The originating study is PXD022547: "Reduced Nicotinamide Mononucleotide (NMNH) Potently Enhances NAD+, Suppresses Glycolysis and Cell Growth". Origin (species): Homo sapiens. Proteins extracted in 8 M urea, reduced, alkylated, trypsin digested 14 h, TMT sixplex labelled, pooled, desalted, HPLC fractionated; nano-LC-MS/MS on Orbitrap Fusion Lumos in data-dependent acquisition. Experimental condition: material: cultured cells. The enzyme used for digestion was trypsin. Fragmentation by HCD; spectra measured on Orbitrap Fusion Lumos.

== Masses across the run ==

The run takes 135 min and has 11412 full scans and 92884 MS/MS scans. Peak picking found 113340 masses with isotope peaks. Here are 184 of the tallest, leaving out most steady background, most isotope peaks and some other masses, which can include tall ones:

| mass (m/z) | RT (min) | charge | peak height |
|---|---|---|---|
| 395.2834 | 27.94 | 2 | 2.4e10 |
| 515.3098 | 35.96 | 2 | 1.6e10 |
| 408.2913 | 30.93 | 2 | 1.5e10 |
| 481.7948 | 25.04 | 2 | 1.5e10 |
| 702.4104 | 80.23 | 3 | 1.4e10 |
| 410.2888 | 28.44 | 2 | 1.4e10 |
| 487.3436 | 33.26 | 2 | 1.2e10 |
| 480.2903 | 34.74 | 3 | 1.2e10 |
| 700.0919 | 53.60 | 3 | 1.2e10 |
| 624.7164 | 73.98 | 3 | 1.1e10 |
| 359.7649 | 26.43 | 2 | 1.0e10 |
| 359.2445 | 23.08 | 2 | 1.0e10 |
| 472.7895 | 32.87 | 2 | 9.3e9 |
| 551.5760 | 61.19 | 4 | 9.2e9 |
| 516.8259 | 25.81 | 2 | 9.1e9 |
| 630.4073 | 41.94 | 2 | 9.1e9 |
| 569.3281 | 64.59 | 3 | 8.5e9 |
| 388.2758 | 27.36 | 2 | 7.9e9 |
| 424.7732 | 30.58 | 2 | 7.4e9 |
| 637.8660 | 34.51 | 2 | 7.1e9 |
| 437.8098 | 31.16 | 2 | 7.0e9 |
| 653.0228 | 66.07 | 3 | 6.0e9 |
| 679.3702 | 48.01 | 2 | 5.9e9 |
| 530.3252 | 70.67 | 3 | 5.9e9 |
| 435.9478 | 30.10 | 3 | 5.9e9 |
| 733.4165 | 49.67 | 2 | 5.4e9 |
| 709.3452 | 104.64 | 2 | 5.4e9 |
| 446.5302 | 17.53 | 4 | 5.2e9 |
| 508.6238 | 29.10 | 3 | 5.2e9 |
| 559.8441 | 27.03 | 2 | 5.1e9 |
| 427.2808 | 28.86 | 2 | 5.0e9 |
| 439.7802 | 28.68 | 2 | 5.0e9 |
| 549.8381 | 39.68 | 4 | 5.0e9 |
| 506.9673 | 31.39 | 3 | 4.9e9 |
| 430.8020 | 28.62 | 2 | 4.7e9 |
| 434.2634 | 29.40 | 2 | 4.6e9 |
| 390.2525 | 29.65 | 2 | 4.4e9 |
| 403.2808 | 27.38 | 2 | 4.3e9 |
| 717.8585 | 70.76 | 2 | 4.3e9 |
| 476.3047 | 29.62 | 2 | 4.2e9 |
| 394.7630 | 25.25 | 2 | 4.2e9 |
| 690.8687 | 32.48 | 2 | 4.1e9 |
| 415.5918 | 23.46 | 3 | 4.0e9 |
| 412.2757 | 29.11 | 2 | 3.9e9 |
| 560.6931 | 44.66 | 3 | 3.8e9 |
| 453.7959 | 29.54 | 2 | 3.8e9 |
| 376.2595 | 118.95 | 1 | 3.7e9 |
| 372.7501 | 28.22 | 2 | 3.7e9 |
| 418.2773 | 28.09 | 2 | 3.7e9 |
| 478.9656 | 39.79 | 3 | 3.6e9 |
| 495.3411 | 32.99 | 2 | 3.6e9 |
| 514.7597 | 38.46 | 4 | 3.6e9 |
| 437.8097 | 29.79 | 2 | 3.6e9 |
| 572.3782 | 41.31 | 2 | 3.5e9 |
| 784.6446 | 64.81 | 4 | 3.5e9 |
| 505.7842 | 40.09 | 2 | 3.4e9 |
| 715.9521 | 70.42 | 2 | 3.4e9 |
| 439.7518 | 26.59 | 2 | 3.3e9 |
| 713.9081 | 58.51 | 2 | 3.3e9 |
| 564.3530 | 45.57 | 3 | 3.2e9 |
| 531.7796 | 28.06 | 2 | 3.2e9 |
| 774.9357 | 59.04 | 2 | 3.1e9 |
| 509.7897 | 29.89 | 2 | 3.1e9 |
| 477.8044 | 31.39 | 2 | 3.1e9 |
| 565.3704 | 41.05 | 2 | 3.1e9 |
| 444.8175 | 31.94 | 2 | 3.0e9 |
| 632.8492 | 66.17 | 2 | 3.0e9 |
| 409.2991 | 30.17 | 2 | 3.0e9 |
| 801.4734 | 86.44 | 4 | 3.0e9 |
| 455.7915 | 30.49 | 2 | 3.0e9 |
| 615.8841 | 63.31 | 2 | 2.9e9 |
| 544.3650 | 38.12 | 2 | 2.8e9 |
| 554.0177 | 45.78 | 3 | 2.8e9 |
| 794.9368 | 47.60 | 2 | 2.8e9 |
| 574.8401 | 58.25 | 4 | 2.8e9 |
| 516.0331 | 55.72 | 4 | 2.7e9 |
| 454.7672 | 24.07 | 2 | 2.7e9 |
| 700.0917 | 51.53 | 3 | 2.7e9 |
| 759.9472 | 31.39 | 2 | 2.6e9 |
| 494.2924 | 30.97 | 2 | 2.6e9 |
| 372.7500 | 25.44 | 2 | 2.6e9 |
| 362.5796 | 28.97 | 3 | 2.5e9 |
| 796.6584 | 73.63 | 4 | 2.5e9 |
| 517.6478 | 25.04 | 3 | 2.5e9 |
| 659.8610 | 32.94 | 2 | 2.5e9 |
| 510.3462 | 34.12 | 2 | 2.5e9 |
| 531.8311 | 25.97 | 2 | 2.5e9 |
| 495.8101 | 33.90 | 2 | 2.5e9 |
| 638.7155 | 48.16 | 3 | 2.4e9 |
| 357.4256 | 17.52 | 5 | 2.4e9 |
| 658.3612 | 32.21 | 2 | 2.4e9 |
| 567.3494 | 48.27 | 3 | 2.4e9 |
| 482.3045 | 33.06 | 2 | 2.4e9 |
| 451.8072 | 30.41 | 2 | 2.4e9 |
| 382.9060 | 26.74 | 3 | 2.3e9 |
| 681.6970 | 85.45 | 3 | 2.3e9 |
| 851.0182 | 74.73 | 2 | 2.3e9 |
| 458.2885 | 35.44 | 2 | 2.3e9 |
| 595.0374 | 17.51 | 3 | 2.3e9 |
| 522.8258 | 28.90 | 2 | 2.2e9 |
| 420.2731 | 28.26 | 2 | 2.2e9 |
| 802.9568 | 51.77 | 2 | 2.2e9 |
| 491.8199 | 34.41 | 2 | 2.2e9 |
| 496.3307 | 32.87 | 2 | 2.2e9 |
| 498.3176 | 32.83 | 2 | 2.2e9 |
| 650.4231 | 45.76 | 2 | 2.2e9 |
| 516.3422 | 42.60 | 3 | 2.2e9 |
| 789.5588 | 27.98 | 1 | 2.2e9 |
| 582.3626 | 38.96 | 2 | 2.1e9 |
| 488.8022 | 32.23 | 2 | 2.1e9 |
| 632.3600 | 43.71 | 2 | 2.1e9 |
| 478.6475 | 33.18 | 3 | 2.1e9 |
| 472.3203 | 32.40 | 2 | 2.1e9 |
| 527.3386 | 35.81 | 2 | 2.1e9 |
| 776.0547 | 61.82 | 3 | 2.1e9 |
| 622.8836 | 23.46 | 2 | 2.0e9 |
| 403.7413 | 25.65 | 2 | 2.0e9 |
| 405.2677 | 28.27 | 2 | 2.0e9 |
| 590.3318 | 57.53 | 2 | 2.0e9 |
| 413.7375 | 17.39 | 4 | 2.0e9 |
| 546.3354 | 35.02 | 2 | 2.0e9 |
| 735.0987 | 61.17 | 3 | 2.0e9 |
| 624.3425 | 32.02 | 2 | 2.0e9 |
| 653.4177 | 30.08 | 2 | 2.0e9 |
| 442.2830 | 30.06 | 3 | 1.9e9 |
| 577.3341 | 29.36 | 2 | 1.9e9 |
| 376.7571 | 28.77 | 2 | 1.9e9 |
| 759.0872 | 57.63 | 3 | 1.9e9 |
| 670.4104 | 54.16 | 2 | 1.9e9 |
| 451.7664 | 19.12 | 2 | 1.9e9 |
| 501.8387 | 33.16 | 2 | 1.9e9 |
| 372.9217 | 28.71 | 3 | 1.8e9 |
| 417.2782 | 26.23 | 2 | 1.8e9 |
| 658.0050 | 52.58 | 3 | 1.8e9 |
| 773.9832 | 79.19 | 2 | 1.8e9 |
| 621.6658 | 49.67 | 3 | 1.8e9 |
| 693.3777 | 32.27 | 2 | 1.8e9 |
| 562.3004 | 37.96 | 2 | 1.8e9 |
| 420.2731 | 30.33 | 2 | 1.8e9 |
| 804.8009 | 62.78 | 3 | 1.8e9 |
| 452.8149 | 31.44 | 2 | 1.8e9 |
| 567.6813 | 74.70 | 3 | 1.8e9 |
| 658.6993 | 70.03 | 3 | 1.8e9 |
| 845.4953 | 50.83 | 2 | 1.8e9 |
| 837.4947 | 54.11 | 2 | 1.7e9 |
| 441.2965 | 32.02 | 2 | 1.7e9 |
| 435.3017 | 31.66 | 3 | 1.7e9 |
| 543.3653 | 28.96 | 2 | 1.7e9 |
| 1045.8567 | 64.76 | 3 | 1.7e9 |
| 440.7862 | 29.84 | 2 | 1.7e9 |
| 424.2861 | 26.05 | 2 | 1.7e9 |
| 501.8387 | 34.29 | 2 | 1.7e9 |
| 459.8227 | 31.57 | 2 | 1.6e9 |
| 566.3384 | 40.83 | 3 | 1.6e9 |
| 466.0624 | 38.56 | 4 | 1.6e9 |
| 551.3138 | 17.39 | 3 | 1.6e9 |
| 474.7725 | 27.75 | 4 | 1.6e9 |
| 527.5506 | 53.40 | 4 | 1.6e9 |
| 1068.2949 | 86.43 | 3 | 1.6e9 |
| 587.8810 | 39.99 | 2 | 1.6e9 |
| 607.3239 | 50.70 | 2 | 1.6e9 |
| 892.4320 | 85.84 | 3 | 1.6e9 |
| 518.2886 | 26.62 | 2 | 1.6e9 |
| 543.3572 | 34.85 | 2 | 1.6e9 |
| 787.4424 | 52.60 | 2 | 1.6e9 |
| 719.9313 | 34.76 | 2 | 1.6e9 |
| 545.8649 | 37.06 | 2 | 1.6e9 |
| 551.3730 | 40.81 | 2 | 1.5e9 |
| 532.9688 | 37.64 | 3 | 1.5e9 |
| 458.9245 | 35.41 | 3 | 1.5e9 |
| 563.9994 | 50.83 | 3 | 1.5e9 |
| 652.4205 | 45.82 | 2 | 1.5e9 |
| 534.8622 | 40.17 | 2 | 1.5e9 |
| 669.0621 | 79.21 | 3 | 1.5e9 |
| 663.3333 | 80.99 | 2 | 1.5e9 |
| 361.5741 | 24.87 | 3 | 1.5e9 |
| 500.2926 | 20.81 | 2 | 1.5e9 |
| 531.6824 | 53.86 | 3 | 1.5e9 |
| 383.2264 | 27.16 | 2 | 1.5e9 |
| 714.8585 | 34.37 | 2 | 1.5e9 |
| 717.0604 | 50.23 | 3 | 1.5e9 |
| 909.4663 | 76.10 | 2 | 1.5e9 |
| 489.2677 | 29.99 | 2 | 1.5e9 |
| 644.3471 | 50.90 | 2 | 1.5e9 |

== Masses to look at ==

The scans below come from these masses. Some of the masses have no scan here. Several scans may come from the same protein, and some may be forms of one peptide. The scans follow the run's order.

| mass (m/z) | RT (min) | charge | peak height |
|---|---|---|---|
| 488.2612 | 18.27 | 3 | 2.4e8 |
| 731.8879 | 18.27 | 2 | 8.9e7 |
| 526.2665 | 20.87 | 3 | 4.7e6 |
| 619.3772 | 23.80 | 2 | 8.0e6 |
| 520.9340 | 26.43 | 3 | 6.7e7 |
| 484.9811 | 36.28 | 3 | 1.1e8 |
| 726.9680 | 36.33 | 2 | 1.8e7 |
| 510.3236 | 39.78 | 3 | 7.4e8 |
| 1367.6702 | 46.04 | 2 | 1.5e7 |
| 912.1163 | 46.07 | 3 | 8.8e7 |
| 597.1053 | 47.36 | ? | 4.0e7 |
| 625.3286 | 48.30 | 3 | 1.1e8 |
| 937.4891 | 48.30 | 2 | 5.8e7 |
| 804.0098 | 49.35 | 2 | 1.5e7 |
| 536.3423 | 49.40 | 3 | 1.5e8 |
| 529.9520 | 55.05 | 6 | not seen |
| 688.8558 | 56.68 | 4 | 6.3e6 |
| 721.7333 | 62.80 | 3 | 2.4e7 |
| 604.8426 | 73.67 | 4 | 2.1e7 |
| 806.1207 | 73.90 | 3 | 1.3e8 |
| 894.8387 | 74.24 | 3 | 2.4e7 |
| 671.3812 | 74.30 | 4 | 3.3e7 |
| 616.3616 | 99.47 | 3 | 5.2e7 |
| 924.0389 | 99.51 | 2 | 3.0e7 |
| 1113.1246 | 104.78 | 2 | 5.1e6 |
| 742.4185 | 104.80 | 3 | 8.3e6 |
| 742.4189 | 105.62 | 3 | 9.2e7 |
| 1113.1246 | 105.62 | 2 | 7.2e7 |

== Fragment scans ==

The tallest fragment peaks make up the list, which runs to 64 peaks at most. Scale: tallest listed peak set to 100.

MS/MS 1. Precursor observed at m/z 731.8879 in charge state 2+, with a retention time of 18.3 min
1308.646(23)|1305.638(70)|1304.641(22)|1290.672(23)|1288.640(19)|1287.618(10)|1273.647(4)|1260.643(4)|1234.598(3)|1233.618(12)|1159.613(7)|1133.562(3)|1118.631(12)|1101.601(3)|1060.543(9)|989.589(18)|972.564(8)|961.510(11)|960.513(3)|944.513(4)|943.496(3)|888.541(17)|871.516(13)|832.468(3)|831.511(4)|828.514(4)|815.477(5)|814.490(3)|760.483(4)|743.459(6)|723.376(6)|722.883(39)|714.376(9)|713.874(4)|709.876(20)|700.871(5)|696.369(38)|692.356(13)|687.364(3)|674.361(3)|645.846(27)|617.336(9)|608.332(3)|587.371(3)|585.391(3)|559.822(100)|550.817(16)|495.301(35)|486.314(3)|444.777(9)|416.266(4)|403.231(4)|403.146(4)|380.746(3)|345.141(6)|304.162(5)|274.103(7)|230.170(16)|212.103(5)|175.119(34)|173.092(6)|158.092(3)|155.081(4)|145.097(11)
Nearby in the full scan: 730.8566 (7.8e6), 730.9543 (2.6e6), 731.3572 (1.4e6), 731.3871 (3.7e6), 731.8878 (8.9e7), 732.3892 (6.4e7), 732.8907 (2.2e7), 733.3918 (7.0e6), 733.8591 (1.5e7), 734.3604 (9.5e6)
Annotation:
175.119 y1
304.162 y2
403.231 y3
760.483 y4
888.541 y6
444.777 y6²⁺
989.589 y7
495.301 y7²⁺
1118.631 y8
559.822 y8²⁺
617.336 y9²⁺
1290.672 y10
645.846 y10²⁺
696.369 y11²⁺
173.092 b2
345.141 b4
1060.543 b9
1159.613 b10
158.092 y1-NH3
743.459 y4-NH3
814.490 y5-NH3
871.516 y6-NH3
972.564 y7-NH3
1101.601 y8-NH3
550.817 y8-H2O²⁺
608.332 y9-H2O²⁺
1273.647 y10-NH3
687.364 y11-H2O²⁺
155.081 b2-H2O
212.103 b3-H2O
145.097 a2
722.883 precursor-H2O²⁺
723.376 precursor-NH3²⁺
274.103 internal TGD
403.146 internal TGDE
585.391 internal GAK[TMT6plex]V
587.371 internal TGAK[TMT6plex]
230.170 tag ion
Top candidate: ATGDETGAK[TMT6plex]VER [confident]

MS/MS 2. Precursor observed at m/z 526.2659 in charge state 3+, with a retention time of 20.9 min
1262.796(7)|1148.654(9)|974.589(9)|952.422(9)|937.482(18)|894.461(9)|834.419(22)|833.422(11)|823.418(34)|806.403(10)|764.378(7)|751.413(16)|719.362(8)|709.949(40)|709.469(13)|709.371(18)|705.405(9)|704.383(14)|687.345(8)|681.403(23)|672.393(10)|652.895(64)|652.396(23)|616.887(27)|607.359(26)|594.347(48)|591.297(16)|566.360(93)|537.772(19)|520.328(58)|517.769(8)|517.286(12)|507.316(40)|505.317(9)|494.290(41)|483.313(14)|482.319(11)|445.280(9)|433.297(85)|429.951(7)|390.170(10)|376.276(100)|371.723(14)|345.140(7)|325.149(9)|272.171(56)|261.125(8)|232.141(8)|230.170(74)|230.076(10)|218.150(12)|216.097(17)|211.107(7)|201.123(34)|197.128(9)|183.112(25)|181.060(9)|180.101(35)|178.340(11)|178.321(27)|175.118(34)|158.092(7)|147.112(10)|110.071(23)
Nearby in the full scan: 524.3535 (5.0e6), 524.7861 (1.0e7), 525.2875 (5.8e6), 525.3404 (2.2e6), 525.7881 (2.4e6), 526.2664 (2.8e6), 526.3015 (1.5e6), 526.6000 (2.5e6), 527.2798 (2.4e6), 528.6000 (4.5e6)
Annotation:
376.276 y1
433.297 y2
520.328 y3
607.359 y4
751.413 y6
937.482 y8
537.772 y9²⁺
261.125 b2
390.170 b3
197.128 b2-CH4SO
952.422 b9-H2O
110.071 imm H
230.170 tag ion
Top candidate: LM[Oxidation]ELHGEGSSSGK[TMT6plex] [confident]

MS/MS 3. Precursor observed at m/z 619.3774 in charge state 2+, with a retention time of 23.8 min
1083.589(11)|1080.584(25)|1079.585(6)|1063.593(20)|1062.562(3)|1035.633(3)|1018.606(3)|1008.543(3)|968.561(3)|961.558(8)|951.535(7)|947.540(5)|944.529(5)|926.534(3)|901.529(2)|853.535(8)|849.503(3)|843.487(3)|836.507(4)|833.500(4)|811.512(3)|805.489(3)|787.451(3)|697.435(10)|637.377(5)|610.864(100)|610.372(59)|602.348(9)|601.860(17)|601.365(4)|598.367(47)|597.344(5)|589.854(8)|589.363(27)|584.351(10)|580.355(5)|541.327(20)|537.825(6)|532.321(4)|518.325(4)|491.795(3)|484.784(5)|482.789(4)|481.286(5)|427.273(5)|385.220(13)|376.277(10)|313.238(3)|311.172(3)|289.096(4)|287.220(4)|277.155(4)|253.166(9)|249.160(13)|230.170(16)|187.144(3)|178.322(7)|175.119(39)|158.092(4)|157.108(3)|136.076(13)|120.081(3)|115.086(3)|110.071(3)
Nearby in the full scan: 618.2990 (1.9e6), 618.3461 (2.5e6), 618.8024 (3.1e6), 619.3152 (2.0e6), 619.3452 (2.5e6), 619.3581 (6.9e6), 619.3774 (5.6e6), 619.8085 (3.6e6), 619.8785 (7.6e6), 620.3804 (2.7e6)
Annotation:
175.119 y1
584.351 y5
697.435 y6
853.535 y7
427.273 y7²⁺
968.561 y8
484.784 y8²⁺
385.220 b3
541.327 b4
482.789 b8²⁺
532.321 b9²⁺
157.108 y1-H2O
158.092 y1-NH3
836.507 y7-NH3
951.535 y8-NH3
253.166 b2-NH3
637.377 b5-NH3
833.500 b7-NH3
947.540 b8-NH3
610.372 precursor-H2O²⁺
610.864 precursor-NH3²⁺
311.172 internal PVN
Top candidate: IRDRLPVNVR [confident]

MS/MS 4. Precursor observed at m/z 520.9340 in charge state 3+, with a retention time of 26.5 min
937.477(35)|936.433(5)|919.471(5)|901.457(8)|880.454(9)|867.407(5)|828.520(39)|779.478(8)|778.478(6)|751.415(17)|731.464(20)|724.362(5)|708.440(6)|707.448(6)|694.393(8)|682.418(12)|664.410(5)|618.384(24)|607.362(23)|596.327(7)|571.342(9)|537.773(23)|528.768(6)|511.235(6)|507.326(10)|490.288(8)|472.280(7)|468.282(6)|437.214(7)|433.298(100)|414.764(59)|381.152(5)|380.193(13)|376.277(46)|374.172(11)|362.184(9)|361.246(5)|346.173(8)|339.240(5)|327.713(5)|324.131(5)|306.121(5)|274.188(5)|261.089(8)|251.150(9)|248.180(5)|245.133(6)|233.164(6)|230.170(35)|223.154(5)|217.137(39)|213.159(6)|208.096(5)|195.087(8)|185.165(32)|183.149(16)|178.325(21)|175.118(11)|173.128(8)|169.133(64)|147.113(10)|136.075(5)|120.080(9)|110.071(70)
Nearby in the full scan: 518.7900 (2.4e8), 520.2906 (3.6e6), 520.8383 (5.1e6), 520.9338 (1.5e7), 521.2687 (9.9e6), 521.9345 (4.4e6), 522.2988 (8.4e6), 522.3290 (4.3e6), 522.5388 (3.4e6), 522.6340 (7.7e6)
Relative to scan 2, this peptide measures about 16.00 Da lighter. Shared peaks include that scan's y1, y2, y4, y6, y8 and y9²⁺. Shifted by that mass: scan 2's b2 to 245.133, b3 to 374.172.
Annotation:
376.277 y1
433.298 y2
607.362 y4
694.393 y5
751.415 y6
880.454 y7
937.477 y8
537.773 y9²⁺
724.362 y12²⁺
245.133 b2
374.172 b3
867.407 b8
919.471 y8-H2O
528.768 y9-H2O²⁺
936.433 b9-H2O
217.137 a2
195.087 internal HG
223.154 internal LH-CO
251.150 internal LH
261.089 internal ME
306.121 internal HGE-H2O
324.131 internal HGE
362.184 internal ELH-H2O
380.193 internal ELH
381.152 internal HGEG
437.214 internal ELHG
511.235 internal MELH
110.071 imm H
230.170 tag ion
Top candidate: LMELHGEGSSSGK[TMT6plex] [confident]

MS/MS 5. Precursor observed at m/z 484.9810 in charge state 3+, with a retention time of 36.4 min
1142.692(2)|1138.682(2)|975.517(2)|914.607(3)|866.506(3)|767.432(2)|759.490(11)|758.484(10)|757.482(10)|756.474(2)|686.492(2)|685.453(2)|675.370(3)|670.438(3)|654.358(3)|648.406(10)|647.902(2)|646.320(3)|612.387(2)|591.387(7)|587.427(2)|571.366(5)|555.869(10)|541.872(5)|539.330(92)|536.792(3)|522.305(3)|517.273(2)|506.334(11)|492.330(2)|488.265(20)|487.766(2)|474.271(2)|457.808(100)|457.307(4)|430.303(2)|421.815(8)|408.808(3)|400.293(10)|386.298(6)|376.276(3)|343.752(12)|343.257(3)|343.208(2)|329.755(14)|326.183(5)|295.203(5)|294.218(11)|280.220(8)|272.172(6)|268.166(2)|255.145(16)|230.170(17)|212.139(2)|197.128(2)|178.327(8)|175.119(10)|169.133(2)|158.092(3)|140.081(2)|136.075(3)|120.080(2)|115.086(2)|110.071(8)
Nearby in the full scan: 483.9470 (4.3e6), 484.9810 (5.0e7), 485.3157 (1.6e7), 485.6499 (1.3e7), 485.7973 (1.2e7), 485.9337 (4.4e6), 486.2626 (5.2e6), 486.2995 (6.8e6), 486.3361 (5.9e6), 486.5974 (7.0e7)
Annotation:
175.119 y1
272.172 y2
343.208 y3
539.330 y5
654.358 y6
866.506 y8
587.427 b1
294.218 b1²⁺
686.492 b2
343.752 b2²⁺
400.293 b3²⁺
914.607 b4
457.808 b4²⁺
506.334 b5²⁺
555.869 b6²⁺
591.387 b7²⁺
158.092 y1-NH3
255.145 y2-NH3
326.183 y3-NH3
522.305 y5-NH3
169.133 internal PV-CO
197.128 internal PV
268.166 internal PVA
230.170 tag ion
Top candidate: [TMT6plex]-K[TMT6plex]VIDPVAPR [confident]
Likely interfering peptide: [TMT6plex]-VLEVHENLDR, charge 3, m/z 484.94; its peaks: y4 517.273, b3 571.366, y5 646.320, b4 670.438

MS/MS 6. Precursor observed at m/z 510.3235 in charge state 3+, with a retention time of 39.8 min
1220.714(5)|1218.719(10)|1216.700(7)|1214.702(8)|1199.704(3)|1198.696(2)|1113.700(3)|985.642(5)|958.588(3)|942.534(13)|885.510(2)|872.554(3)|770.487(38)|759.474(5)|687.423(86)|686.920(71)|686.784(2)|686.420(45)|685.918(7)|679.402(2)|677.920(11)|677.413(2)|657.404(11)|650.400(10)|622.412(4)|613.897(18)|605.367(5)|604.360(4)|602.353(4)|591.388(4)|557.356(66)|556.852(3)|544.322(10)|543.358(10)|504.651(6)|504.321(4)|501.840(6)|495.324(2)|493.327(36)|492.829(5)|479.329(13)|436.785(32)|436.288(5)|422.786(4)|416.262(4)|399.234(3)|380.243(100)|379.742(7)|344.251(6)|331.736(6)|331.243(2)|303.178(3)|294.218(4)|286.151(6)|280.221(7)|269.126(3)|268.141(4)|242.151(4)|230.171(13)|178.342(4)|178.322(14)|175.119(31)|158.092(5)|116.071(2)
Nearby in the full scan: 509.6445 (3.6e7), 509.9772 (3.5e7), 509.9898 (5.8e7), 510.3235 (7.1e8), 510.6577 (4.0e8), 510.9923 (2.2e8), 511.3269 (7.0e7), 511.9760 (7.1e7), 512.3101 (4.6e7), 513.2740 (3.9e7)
Annotation:
175.119 y1
303.178 y2
416.262 y3
544.322 y4
657.404 y5
770.487 y6
885.510 y7
942.534 y8
294.218 b1²⁺
759.474 b3
380.243 b3²⁺
872.554 b4
436.785 b4²⁺
985.642 b5
493.327 b5²⁺
1113.700 b6
557.356 b6²⁺
613.897 b7²⁺
677.920 b8²⁺
158.092 y1-NH3
286.151 y2-NH3
399.234 y3-NH3
504.321 precursor-H2O³⁺
504.651 precursor-NH3³⁺
242.151 internal IQ
230.171 tag ion
Top candidate: [TMT6plex]-K[TMT6plex]GDIIQLQR [confident]

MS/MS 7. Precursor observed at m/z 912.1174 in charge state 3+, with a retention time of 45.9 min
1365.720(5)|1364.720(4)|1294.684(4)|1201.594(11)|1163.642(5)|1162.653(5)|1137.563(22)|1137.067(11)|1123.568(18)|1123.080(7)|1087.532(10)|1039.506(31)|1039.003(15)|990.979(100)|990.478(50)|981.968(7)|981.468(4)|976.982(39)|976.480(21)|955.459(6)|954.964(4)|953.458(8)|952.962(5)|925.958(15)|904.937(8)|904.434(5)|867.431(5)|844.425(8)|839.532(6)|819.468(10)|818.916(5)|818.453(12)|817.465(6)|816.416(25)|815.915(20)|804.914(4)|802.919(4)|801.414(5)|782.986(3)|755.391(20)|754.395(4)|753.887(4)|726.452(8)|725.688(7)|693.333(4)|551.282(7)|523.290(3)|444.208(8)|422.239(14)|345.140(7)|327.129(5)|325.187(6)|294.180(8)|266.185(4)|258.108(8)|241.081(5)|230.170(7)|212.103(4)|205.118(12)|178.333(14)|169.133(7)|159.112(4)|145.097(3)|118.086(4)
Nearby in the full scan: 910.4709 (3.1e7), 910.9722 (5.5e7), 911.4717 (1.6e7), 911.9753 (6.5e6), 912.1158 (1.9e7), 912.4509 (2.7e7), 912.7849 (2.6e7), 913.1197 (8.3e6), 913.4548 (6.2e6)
Annotation:
118.086 y1
205.118 y2
755.391 y7
345.140 b4
815.915 b14²⁺
844.425 b15²⁺
925.958 b16²⁺
990.478 b17²⁺
1039.003 b18²⁺
1087.532 b19²⁺
1137.067 b20²⁺
444.208 y4-H2O
212.103 b3-H2O
327.129 b4-H2O
981.468 b17-H2O²⁺
981.968 b17-NH3²⁺
145.097 a2
294.180 internal PPV
325.187 internal PVQ
422.239 internal PPVQ
551.282 internal PPVQE
230.170 tag ion
816.416 b14²⁺+i
990.979 b17²⁺+i
1039.506 b18²⁺+i
1137.563 b20²⁺+i
Top candidate: ATGDETGAK[TMT6plex]VERADGYEPPVQESV [fairly confident]

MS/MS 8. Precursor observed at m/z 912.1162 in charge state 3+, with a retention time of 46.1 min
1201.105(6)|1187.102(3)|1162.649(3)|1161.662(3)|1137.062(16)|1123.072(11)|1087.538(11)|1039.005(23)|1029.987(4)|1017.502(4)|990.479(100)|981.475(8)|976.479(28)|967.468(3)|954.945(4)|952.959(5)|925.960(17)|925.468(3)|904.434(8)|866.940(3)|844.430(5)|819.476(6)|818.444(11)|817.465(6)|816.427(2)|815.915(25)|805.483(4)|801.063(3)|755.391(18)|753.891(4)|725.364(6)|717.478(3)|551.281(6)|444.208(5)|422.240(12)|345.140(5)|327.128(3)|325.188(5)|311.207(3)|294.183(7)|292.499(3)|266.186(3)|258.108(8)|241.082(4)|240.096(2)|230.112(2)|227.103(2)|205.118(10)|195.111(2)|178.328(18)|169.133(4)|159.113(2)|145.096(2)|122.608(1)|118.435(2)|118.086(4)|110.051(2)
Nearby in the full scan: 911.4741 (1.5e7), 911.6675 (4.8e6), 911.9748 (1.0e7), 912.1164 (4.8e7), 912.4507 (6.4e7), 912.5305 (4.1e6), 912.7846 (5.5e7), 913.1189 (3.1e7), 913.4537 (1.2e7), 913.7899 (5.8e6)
The same precursor as scan 7 and at about the same time. The peaks in common include that scan's b16²⁺, b17²⁺, b18²⁺, b19²⁺, b20²⁺, y1, y2 and y7.
Annotation:
118.086 y1
205.118 y2
755.391 y7
230.112 b3
345.140 b4
815.915 b14²⁺
844.430 b15²⁺
925.960 b16²⁺
990.479 b17²⁺
1039.005 b18²⁺
1087.538 b19²⁺
1137.062 b20²⁺
1201.105 b21²⁺
444.208 y4-H2O
1187.102 y20-NH3²⁺
327.128 b4-H2O
981.475 b17-H2O²⁺
1029.987 b18-H2O²⁺
145.096 a2
195.111 internal PP
227.103 internal EP
240.096 internal QE-H2O
258.108 internal QE
294.183 internal PPV
325.188 internal PVQ
422.240 internal PPVQ
551.281 internal PPVQE
Top candidate: ATGDETGAK[TMT6plex]VERADGYEPPVQESV [confident]

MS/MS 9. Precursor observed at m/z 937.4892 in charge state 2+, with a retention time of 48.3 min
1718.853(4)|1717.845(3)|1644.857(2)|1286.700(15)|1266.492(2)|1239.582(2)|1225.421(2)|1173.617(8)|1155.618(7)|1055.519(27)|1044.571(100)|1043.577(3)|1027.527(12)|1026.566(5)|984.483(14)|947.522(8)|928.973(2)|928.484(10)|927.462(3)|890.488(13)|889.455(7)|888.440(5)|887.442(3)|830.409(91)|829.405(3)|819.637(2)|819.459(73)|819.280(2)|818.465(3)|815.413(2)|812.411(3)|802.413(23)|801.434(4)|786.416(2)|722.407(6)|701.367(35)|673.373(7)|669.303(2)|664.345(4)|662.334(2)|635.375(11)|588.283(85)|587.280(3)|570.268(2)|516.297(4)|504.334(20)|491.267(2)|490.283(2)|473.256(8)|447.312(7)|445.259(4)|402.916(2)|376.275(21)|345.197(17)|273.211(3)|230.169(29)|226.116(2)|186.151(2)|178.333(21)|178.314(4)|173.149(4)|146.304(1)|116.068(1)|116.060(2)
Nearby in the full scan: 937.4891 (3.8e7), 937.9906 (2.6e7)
Annotation:
376.275 y1
447.312 y2
504.334 y3
635.375 y4
722.407 y5
819.459 y6
947.522 y8
1044.571 y9
1173.617 y10
1286.700 y11
345.197 b1
473.256 b2
588.283 b3
701.367 b4
830.409 b5
927.462 b6
984.483 b7
1055.519 b8
1026.566 y9-H2O
570.268 b3-H2O
445.259 a2
673.373 a4
802.413 a5
1027.527 a8
928.484 precursor-H2O²⁺
928.973 precursor-NH3²⁺
226.116 internal PGA
230.169 tag ion
Top candidate: [TMT6plex]-DQDLEPGAPSMGAK[TMT6plex] [confident]

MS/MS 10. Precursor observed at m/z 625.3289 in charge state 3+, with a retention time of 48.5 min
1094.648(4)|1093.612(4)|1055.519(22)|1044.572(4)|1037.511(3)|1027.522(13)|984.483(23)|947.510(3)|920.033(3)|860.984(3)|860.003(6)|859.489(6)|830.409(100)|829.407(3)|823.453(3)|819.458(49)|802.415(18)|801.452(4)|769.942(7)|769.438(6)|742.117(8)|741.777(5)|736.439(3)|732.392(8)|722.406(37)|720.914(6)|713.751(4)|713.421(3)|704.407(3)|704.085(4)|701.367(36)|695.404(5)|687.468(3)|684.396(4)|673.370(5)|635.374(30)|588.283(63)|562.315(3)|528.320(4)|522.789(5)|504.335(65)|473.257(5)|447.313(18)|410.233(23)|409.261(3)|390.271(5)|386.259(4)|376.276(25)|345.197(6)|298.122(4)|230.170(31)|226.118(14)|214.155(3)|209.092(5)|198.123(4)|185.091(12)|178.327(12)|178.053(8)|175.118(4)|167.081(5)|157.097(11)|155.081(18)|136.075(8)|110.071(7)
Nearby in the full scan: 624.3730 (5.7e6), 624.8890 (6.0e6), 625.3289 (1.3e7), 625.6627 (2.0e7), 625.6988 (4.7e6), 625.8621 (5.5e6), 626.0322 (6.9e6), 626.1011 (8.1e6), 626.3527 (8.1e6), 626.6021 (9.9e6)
The same neutral mass as scan 9, at another charge and at about the same time. Recurring here: scan 9's y1, y2, y3, y4, y5, y6, y8 and y9.
Annotation:
376.276 y1
447.313 y2
504.335 y3
635.374 y4
722.406 y5
819.458 y6
410.233 y6²⁺
947.510 y8
1044.572 y9
522.789 y9²⁺
345.197 b1
473.257 b2
588.283 b3
701.367 b4
830.409 b5
984.483 b7
1055.519 b8
801.452 y6-H2O
1037.511 b8-H2O
673.370 a4
802.415 a5
1027.522 a8
155.081 internal PG
157.097 internal PS-CO
167.081 internal PS-H2O
185.091 internal PS
226.118 internal PGA
230.170 tag ion
Top candidate: [TMT6plex]-DQDLEPGAPSMGAK[TMT6plex] [confident]

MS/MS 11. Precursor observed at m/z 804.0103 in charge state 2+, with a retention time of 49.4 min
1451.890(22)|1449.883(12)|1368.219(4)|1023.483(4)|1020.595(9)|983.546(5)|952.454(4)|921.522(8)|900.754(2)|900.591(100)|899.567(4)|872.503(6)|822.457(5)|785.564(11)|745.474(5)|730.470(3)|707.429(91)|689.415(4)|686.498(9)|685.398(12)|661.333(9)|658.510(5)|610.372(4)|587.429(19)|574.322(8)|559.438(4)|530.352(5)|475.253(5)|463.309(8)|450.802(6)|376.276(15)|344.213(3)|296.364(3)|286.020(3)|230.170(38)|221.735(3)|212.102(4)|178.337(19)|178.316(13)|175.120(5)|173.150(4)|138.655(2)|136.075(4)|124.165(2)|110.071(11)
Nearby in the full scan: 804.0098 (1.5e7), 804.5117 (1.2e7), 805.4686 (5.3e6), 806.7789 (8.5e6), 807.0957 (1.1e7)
Annotation:
376.276 y1
463.309 y2
610.372 y3
707.429 y4
822.457 y5
921.522 y6
1020.595 y7
587.429 b1
686.498 b2
785.564 b3
900.591 b4
450.802 b4²⁺
689.415 y4-H2O
559.438 a1
230.170 tag ion
Top candidate: [TMT6plex]-K[TMT6plex]VVDPFSK[TMT6plex] [confident]

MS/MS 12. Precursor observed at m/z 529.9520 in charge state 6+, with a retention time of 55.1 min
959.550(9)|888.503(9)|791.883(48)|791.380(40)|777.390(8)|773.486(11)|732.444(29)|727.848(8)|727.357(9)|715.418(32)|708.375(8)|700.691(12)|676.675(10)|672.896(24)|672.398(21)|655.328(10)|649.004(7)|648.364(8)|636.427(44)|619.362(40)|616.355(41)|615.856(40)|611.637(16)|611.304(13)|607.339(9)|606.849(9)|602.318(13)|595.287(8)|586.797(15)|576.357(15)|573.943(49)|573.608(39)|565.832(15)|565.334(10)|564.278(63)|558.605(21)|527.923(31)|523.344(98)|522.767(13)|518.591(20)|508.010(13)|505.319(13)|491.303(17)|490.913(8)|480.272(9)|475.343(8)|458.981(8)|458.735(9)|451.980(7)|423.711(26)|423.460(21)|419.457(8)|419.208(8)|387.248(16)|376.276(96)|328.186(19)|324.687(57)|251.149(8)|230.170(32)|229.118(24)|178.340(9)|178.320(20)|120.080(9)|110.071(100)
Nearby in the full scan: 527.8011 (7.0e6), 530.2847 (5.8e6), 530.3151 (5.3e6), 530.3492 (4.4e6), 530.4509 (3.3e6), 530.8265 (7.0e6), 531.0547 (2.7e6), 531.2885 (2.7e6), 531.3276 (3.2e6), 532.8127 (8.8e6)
Annotation:
376.276 y1
523.344 y2
636.427 y3
773.486 y4
387.248 y4²⁺
959.550 y6
565.334 y8²⁺
615.856 y9²⁺
672.398 y10²⁺
648.364 b3
324.687 b3²⁺
458.735 b5²⁺
522.767 b6²⁺
586.797 b7²⁺
655.328 b8²⁺
727.357 b10²⁺
791.380 b11²⁺
527.923 b11³⁺
573.608 b12³⁺
611.304 b13³⁺
649.004 b14³⁺
606.849 y9-H2O²⁺
607.339 y9-NH3²⁺
251.149 internal HL
110.071 imm H
120.080 imm F
230.170 tag ion
573.943 b12³⁺+i
611.637 b13³⁺+i
616.355 y9²⁺+i
672.896 y10²⁺+i
791.883 b11²⁺+i
Top candidate: [TMT6plex]-RFDHMQQHSGQHLITAVADHLFK[TMT6plex] [confident]

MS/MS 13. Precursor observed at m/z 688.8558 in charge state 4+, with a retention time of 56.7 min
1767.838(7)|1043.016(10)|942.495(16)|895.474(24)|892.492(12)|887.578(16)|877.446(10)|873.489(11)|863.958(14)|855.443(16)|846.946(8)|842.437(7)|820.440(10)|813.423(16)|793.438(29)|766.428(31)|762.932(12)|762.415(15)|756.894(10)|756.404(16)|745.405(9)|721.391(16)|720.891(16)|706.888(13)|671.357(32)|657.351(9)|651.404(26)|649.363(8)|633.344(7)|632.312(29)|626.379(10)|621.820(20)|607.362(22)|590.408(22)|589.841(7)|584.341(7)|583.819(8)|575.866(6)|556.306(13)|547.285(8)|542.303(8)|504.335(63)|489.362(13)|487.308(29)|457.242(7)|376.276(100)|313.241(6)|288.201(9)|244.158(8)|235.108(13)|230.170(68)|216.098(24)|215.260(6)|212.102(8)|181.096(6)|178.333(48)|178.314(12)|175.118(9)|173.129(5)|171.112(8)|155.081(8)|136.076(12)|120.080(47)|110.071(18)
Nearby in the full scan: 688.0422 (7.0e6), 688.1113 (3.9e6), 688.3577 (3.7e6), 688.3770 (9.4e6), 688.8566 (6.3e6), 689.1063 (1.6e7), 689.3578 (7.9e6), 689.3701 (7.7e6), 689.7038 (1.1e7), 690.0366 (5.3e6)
Annotation:
376.276 y1
504.335 y2
651.404 y3
766.428 y4
895.474 y5
873.489 b6
556.306 b8²⁺
621.820 b9²⁺
671.357 b10²⁺
720.891 b11²⁺
756.404 b12²⁺
813.423 b13²⁺
863.958 b14²⁺
487.308 y2-NH3
244.158 y2-NH3²⁺
855.443 b14-NH3²⁺
171.112 internal VA
216.098 internal NT
110.071 imm H
120.080 imm F
230.170 tag ion
721.391 b11²⁺+i
Top candidate: ASEDLK[TMT6plex]THMVVANTMEDFQK[TMT6plex] [confident]

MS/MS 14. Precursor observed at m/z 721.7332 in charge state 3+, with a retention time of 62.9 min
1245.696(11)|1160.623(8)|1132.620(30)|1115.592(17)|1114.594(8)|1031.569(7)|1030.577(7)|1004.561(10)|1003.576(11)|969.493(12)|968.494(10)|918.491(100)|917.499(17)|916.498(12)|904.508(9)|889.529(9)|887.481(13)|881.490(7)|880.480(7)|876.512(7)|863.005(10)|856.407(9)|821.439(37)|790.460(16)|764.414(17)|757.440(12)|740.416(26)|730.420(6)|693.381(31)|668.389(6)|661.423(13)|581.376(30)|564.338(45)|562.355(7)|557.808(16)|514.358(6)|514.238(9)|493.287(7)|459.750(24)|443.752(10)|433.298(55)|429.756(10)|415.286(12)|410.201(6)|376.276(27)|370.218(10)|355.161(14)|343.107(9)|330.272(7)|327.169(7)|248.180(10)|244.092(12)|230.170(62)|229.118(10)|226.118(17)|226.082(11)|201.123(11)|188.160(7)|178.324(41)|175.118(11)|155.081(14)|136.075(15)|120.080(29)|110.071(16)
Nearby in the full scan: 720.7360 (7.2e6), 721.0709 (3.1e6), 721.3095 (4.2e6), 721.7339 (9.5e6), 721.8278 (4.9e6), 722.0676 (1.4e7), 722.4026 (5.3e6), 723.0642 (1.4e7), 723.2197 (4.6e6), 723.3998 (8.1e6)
Annotation:
376.276 y1
433.298 y2
564.338 y3
693.381 y4
764.414 y5
821.439 y6
918.491 y7
459.750 y7²⁺
1031.569 y8
1160.623 y9
244.092 b2
757.440 b5
904.508 b6
1003.576 b7
1132.620 b8
1245.696 b9
415.286 y2-H2O
226.082 b2-H2O
740.416 b5-NH3
370.218 b5-H2O²⁺
887.481 b6-NH3
443.752 b6-H2O²⁺
493.287 b7-H2O²⁺
1115.592 b8-NH3
557.808 b8-H2O²⁺
876.512 a6
155.081 internal PG
201.123 internal VE-CO
226.118 internal PGA
229.118 internal VE
355.161 internal PGAE
514.358 internal VGK[TMT6plex]
562.355 internal GK[TMT6plex]F
661.423 internal VGK[TMT6plex]F
120.080 imm F
230.170 tag ion
Top candidate: QDVGK[TMT6plex]FVELPGAEMGK[TMT6plex] [confident]

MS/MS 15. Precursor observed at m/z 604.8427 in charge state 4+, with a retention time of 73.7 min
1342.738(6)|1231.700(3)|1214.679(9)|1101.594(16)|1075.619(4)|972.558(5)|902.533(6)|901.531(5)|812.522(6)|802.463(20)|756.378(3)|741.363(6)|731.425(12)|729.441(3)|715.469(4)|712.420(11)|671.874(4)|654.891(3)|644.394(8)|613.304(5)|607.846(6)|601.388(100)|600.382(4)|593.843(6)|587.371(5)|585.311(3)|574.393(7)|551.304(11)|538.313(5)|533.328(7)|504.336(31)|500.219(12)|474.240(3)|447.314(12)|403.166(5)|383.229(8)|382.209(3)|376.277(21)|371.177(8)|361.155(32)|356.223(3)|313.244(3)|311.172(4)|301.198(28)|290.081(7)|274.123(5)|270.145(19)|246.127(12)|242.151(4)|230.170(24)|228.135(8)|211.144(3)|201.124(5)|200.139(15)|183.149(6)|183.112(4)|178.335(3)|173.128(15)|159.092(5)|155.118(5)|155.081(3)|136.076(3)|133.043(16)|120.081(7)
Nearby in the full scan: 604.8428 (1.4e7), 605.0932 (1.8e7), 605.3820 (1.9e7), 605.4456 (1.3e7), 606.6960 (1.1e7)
Annotation:
376.277 y1
447.314 y2
504.336 y3
601.388 y4
301.198 y4²⁺
729.441 y5
201.124 b2
361.155 b3
474.240 b4
1075.619 b7
538.313 b7²⁺
712.420 y5-NH3
183.112 b2-H2O
173.128 a2
155.081 internal PG
183.149 internal IP-CO
211.144 internal IP
242.151 internal LQ
246.127 internal LC[Carbamidomethyl]-CO
274.123 internal LC[Carbamidomethyl]
290.081 internal C[Carbamidomethyl]E
371.177 internal C[Carbamidomethyl]IP
403.166 internal LC[Carbamidomethyl]E
500.219 internal PLC[Carbamidomethyl]E
613.304 internal PLC[Carbamidomethyl]EL
715.469 internal IPFK[TMT6plex]
741.363 internal PLC[Carbamidomethyl]ELQ
812.522 internal PFK[TMT6plex]PL
972.558 internal PFK[TMT6plex]PLC[Carbamidomethyl]
120.081 imm F
133.043 imm C(cam)
230.170 tag ion
Top candidate: SLC[Carbamidomethyl]IPFK[TMT6plex]PLC[Carbamidomethyl]ELQPGAK[TMT6plex] [confident]

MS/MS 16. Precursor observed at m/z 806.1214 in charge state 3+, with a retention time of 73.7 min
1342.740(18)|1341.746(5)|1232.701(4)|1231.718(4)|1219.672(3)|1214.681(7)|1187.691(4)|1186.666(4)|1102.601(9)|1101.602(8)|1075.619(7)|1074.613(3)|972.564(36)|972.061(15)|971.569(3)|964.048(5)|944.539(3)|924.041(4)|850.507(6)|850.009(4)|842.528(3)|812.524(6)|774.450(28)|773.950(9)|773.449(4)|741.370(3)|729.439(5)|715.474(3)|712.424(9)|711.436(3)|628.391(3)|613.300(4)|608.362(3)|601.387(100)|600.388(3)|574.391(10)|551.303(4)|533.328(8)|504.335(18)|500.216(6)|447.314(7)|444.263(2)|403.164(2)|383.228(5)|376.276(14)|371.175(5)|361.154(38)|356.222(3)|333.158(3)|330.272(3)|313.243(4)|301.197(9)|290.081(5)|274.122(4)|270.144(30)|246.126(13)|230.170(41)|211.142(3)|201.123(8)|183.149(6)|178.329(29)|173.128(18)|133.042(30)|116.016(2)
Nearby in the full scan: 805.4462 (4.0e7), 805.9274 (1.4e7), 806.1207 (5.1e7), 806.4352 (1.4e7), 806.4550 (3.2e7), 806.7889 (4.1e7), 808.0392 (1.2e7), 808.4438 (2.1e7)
The same neutral mass as scan 15, at another charge and at about the same time. Recurring here: that scan's b3, b7, y1, y2, y3, y4, y4²⁺ and y5.
Annotation:
376.276 y1
447.314 y2
504.335 y3
601.387 y4
301.197 y4²⁺
729.439 y5
842.528 y6
971.569 y7
1341.746 y10
850.009 y11²⁺
972.061 y13²⁺
201.123 b2
361.154 b3
1075.619 b7
712.424 y5-NH3
173.128 a2
333.158 a3
371.175 internal C[Carbamidomethyl]IP
403.164 internal LC[Carbamidomethyl]E
500.216 internal PLC[Carbamidomethyl]E
613.300 internal PLC[Carbamidomethyl]EL
715.474 internal IPFK[TMT6plex]
812.524 internal PFK[TMT6plex]PL
133.042 imm C(cam)
230.170 tag ion
850.507 y11²⁺+i
Top candidate: SLC[Carbamidomethyl]IPFK[TMT6plex]PLC[Carbamidomethyl]ELQPGAK[TMT6plex] [confident]

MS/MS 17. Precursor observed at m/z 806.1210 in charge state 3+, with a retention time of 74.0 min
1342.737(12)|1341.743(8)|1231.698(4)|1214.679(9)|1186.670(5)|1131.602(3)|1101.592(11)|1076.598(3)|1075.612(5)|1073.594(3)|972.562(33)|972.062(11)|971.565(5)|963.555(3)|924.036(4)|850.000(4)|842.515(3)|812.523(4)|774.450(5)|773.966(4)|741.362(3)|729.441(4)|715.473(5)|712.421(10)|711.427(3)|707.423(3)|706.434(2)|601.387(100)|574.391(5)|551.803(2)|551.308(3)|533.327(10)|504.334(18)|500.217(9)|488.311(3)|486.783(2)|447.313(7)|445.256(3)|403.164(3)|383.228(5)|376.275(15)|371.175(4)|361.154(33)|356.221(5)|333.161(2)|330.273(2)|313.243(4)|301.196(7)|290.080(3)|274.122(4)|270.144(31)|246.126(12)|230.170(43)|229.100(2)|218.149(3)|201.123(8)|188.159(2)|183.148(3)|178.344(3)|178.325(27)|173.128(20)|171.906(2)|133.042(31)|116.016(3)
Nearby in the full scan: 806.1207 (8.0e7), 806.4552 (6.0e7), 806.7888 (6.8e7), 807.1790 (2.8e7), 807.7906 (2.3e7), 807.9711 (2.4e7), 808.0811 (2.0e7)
The same neutral mass as scan 15, in a different charge state and at about the same time. The peaks in common include scan 15's b3, b7, y1, y2, y3, y4, y4²⁺ and y5.
Annotation:
376.275 y1
447.313 y2
504.334 y3
601.387 y4
301.196 y4²⁺
729.441 y5
971.565 y7
1131.602 y8
1341.743 y10
850.000 y11²⁺
972.062 y13²⁺
201.123 b2
361.154 b3
1075.612 b7
712.421 y5-NH3
963.555 y13-NH3²⁺
173.128 a2
333.161 a3
246.126 internal LC[Carbamidomethyl]-CO
274.122 internal LC[Carbamidomethyl]
290.080 internal C[Carbamidomethyl]E
371.175 internal C[Carbamidomethyl]IP
403.164 internal LC[Carbamidomethyl]E
500.217 internal PLC[Carbamidomethyl]E
715.473 internal IPFK[TMT6plex]
741.362 internal PLC[Carbamidomethyl]ELQ
812.523 internal PFK[TMT6plex]PL
133.042 imm C(cam)
230.170 tag ion
1342.737 y10+i
Top candidate: SLC[Carbamidomethyl]IPFK[TMT6plex]PLC[Carbamidomethyl]ELQPGAK[TMT6plex] [confident]

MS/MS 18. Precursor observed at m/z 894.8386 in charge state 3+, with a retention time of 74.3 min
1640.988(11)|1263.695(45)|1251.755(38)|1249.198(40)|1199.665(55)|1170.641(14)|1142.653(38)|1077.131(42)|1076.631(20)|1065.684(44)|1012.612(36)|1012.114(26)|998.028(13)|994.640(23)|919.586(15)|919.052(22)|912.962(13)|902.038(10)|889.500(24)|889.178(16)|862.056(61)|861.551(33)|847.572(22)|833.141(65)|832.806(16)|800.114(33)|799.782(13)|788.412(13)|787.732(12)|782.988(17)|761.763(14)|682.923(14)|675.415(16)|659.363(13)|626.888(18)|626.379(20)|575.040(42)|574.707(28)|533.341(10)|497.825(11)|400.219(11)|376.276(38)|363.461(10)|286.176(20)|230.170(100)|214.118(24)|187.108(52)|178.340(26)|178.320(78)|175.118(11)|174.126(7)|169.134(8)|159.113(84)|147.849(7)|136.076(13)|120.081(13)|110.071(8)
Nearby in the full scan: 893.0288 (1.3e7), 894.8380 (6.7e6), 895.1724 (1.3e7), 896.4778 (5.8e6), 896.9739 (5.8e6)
Annotation:
376.276 y1
847.572 y3
994.640 y4
497.825 y4²⁺
1065.684 y5
533.341 y5²⁺
1251.755 y6
626.379 y6²⁺
682.923 y7²⁺
861.551 y8²⁺
919.052 y9²⁺
1012.114 y10²⁺
1076.631 y11²⁺
799.782 y13³⁺
832.806 y14³⁺
187.108 b2
286.176 b3
400.219 b4
159.113 a2
788.412 internal EWDK[TMT6plex]
120.081 imm F
230.170 tag ion
800.114 y13³⁺+i
862.056 y8²⁺+i
1012.612 y10²⁺+i
1077.131 y11²⁺+i
Top candidate: SVVNMEWDK[TMT6plex]IWAFNK[TMT6plex]K[TMT6plex] [confident]

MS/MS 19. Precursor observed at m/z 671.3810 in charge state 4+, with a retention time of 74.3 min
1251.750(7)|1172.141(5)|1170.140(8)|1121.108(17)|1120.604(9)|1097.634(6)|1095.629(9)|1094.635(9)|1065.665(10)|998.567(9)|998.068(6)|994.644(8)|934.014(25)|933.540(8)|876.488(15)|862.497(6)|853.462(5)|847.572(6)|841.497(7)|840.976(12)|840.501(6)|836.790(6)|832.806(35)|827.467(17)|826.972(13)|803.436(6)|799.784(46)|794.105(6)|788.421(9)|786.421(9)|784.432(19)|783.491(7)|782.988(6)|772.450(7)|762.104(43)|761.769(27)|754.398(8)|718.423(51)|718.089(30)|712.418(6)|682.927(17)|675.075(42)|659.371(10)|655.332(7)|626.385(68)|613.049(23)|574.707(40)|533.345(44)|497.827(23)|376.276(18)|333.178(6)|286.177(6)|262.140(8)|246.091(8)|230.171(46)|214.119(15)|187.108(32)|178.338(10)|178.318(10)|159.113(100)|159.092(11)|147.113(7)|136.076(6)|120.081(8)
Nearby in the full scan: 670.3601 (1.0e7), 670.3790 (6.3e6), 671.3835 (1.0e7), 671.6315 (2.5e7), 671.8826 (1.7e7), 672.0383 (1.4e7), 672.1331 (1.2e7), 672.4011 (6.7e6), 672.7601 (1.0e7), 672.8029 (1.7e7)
Same neutral mass as scan 18, in a different charge state and at about the same time. Shared peaks include scan 18's y3, y4, y4²⁺, y5²⁺, y6²⁺, y7²⁺, y13³⁺ and y14³⁺.
Annotation:
376.276 y1
847.572 y3
994.644 y4
497.827 y4²⁺
533.345 y5²⁺
626.385 y6²⁺
682.927 y7²⁺
574.707 y8³⁺
613.049 y9³⁺
675.075 y10³⁺
718.089 y11³⁺
761.769 y12³⁺
799.784 y13³⁺
832.806 y14³⁺
187.108 b2
286.177 b3
159.113 a2
214.119 internal VN
246.091 internal NM
659.371 internal WDK[TMT6plex]
120.081 imm F
159.092 imm W
230.171 tag ion
718.423 y11³⁺+i
762.104 y12³⁺+i
Top candidate: SVVNMEWDK[TMT6plex]IWAFNK[TMT6plex]K[TMT6plex] [confident]

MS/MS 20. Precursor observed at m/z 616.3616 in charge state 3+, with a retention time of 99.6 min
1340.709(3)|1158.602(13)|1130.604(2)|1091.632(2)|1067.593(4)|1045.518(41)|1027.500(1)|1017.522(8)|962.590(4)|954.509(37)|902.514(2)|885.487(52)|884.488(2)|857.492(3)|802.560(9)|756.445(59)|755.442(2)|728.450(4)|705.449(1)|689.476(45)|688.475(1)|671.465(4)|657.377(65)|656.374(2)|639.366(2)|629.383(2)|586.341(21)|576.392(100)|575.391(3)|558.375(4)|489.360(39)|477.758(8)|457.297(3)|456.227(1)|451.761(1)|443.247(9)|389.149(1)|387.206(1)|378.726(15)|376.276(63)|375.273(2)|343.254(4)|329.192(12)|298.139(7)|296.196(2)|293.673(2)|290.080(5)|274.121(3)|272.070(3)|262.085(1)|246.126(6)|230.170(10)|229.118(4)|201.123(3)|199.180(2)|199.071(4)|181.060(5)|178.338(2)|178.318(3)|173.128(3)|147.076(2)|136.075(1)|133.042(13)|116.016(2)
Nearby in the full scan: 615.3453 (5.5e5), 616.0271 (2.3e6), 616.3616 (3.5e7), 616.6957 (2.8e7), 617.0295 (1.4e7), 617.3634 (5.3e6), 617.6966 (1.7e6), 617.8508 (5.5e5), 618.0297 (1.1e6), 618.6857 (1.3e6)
Annotation:
376.276 y1
489.360 y2
576.392 y3
689.476 y4
802.560 y5
962.590 y6
1091.632 y7
343.254 b1
457.297 b2
586.341 b3
657.377 b4
756.445 b5
885.487 b6
1045.518 b7
1158.602 b8
558.375 y3-H2O
671.465 y4-H2O
639.366 b4-H2O
1027.500 b7-H2O
1340.709 b10-H2O
629.383 a4
728.450 a5
857.492 a6
1017.522 a7
1130.604 a8
173.128 internal LS-CO
201.123 internal LS
229.118 internal VE
246.126 internal C[Carbamidomethyl]L-CO
262.085 internal EC[Carbamidomethyl]-CO
272.070 internal EC[Carbamidomethyl]-H2O
274.121 internal C[Carbamidomethyl]L
290.080 internal EC[Carbamidomethyl]
387.206 internal C[Carbamidomethyl]LL
389.149 internal VEC[Carbamidomethyl]
133.042 imm C(cam)
230.170 tag ion
Top candidate: [TMT6plex]-INEAVEC[Carbamidomethyl]LLSLK[TMT6plex] [confident]

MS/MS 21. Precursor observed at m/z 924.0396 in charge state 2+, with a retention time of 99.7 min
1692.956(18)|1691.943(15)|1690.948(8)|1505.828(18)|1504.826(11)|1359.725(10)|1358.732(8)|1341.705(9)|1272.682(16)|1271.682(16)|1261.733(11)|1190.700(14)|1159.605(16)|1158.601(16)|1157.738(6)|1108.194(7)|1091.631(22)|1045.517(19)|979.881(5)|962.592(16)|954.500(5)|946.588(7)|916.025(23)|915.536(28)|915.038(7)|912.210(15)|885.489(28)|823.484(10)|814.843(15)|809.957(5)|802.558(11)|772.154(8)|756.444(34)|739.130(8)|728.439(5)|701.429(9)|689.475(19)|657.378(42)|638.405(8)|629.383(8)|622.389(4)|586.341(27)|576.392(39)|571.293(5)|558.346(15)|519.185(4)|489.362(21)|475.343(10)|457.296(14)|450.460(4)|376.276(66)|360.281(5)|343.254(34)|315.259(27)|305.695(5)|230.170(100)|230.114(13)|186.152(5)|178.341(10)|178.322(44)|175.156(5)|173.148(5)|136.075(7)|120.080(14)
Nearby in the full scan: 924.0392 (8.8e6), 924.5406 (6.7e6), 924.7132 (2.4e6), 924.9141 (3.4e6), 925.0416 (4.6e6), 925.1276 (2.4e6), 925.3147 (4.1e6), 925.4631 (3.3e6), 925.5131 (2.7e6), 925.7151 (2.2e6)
The same neutral mass as scan 20, at another charge and at about the same time. Recurring here: scan 20's b8, y1, y2, y3, y4, y5, y6 and y7.
Annotation:
376.276 y1
489.362 y2
576.392 y3
689.475 y4
802.558 y5
962.592 y6
1091.631 y7
1190.700 y8
1261.733 y9
1504.826 y11
343.254 b1
457.296 b2
586.341 b3
657.378 b4
756.444 b5
885.489 b6
1045.517 b7
1158.601 b8
1271.682 b9
1358.732 b10
1341.705 b10-NH3
315.259 a1
558.346 a3
629.383 a4
915.038 precursor-H2O²⁺
230.170 tag ion
1159.605 b8+i
1272.682 b9+i
1359.725 b10+i
1505.828 y11+i
Top candidate: [TMT6plex]-INEAVEC[Carbamidomethyl]LLSLK[TMT6plex] [confident]

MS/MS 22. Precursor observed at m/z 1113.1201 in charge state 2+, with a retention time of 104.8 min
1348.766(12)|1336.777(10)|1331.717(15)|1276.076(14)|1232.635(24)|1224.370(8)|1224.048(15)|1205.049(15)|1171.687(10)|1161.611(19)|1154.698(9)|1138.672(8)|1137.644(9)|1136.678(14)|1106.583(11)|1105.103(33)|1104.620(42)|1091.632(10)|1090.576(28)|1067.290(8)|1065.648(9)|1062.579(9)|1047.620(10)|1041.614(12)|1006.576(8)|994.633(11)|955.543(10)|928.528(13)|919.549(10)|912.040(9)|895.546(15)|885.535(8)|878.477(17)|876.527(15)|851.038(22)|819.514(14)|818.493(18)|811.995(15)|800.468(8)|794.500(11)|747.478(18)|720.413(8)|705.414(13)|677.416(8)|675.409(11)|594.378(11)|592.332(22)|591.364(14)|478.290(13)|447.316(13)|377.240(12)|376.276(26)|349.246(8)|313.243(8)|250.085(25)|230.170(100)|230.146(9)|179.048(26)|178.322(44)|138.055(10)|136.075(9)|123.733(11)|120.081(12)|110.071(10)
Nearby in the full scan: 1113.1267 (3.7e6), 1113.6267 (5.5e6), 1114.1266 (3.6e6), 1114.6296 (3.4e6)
Annotation:
591.364 y3
720.413 y4
878.477 y6
1106.583 y8
377.240 b1
478.290 b2
592.332 b3
705.414 b4
818.493 b5
919.549 b6
1006.576 b7
349.246 a1
677.416 a4
1104.620 precursor-NH3²⁺
120.081 imm F
230.170 tag ion
Top candidate: [TMT6plex]-FTNLLTSILDSAETK[TMT6plex]N [confident]

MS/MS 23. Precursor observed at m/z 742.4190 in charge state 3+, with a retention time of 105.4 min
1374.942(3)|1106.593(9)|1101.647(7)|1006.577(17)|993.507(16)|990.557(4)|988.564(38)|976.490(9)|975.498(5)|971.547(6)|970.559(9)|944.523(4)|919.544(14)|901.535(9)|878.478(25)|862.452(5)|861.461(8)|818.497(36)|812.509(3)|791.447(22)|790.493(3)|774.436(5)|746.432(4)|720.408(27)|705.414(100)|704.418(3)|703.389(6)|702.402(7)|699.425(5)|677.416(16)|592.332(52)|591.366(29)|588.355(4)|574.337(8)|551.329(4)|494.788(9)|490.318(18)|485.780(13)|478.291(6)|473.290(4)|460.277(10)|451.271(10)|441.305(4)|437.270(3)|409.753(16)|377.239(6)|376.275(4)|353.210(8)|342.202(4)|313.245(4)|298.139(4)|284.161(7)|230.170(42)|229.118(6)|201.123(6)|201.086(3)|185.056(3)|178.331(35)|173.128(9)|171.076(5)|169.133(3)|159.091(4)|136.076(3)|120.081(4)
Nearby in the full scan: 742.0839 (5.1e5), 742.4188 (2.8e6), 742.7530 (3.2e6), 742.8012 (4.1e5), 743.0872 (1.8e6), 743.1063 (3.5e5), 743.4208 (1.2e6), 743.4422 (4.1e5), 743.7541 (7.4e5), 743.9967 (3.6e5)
Same neutral mass as scan 22, in a different charge state. Recurring here: scan 22's b4, b5, b6, b7, y3, y4, y6 and y8.
Annotation:
490.318 y2
591.366 y3
720.408 y4
791.447 y5
878.478 y6
993.507 y7
1106.593 y8
377.239 b1
478.291 b2
592.332 b3
705.414 b4
818.497 b5
919.544 b6
1006.577 b7
473.290 y2-NH3
574.337 y3-NH3
702.402 y4-H2O
703.389 y4-NH3
975.498 y7-H2O
460.277 b2-H2O
901.535 b6-H2O
988.564 b7-H2O
1101.647 b8-H2O
677.416 a4
173.128 internal SI-CO
201.086 internal AE
201.123 internal SI
229.118 internal LD
342.202 internal ILD
588.355 internal ETK[TMT6plex]
120.081 imm F
230.170 tag ion
Top candidate: [TMT6plex]-FTNLLTSILDSAETK[TMT6plex]N [confident]

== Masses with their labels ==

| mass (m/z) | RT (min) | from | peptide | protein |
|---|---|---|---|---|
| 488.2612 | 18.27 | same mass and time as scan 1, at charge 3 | ATGDETGAK[TMT6plex]VER | RPS3A |
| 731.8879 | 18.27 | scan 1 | ATGDETGAK[TMT6plex]VER | RPS3A |
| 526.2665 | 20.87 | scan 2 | LM[Oxidation]ELHGEGSSSGK[TMT6plex] | RPS3A |
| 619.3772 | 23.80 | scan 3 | IRDRLPVNVR | AARSD1 |
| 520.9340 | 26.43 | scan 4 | LMELHGEGSSSGK[TMT6plex] | RPS3A |
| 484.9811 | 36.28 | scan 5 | [TMT6plex]-K[TMT6plex]VIDPVAPR | EPRS1 |
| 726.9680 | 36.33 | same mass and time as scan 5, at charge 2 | [TMT6plex]-K[TMT6plex]VIDPVAPR | EPRS1 |
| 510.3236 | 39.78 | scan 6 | [TMT6plex]-K[TMT6plex]GDIIQLQR | EPRS1 |
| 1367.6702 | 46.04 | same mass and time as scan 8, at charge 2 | ATGDETGAK[TMT6plex]VERADGYEPPVQESV | RPS3A |
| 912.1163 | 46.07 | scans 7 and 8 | ATGDETGAK[TMT6plex]VERADGYEPPVQESV | RPS3A |
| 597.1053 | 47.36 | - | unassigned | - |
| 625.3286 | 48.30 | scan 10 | [TMT6plex]-DQDLEPGAPSMGAK[TMT6plex] | EPRS1 |
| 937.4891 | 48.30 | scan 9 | [TMT6plex]-DQDLEPGAPSMGAK[TMT6plex] | EPRS1 |
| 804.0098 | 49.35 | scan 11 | [TMT6plex]-K[TMT6plex]VVDPFSK[TMT6plex] | RPS3A |
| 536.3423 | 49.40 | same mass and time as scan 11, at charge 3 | [TMT6plex]-K[TMT6plex]VVDPFSK[TMT6plex] | RPS3A |
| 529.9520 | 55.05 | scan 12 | [TMT6plex]-RFDHMQQHSGQHLITAVADHLFK[TMT6plex] | AARSD1 |
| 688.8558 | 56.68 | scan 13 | ASEDLK[TMT6plex]THMVVANTMEDFQK[TMT6plex] | EPRS1 |
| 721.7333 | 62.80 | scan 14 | QDVGK[TMT6plex]FVELPGAEMGK[TMT6plex] | EPRS1 |
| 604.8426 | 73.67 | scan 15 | SLC[Carbamidomethyl]IPFK[TMT6plex]PLC[Carbamidomethyl]ELQPGAK[TMT6plex] | EPRS1 |
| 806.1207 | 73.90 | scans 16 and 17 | SLC[Carbamidomethyl]IPFK[TMT6plex]PLC[Carbamidomethyl]ELQPGAK[TMT6plex] | EPRS1 |
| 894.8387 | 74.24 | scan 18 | SVVNMEWDK[TMT6plex]IWAFNK[TMT6plex]K[TMT6plex] | EPRS1 |
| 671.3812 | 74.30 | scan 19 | SVVNMEWDK[TMT6plex]IWAFNK[TMT6plex]K[TMT6plex] | EPRS1 |
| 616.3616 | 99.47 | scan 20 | [TMT6plex]-INEAVEC[Carbamidomethyl]LLSLK[TMT6plex] | EPRS1 |
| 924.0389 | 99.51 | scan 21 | [TMT6plex]-INEAVEC[Carbamidomethyl]LLSLK[TMT6plex] | EPRS1 |
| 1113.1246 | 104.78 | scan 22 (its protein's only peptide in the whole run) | [TMT6plex]-FTNLLTSILDSAETK[TMT6plex]N | KYNU (rests on one peptide) |
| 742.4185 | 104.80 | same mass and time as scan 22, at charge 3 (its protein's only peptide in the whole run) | [TMT6plex]-FTNLLTSILDSAETK[TMT6plex]N | KYNU (rests on one peptide) |
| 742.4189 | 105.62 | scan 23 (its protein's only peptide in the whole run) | [TMT6plex]-FTNLLTSILDSAETK[TMT6plex]N | KYNU (rests on one peptide) |
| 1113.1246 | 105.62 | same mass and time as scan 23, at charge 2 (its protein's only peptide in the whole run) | [TMT6plex]-FTNLLTSILDSAETK[TMT6plex]N | KYNU (rests on one peptide) |

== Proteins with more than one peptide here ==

- Scans 1, 2, 4, 7, 8 and 11: 4 peptides of Small ribosomal subunit protein eS1 (RPS3A, P61247). These scans cover residues 20-27 and 228-264 of its 264 residues.
- Scans 3 and 12: 2 peptides of Alanyl-tRNA editing protein Aarsd1 (AARSD1, Q9BTE6). These scans cover residues 102-124 and 162-171 of its 412 residues.
- Scans 5, 6, 9, 10, 13, 14, 15, 16, 17, 18, 19, 20 and 21: 8 peptides of Bifunctional glutamate/proline--tRNA ligase (EPRS1, P07814). These scans cover residues 182-197, 483-506, 666-674, 850-861, 1416-1435 and 1464-1494 of its 1512 residues.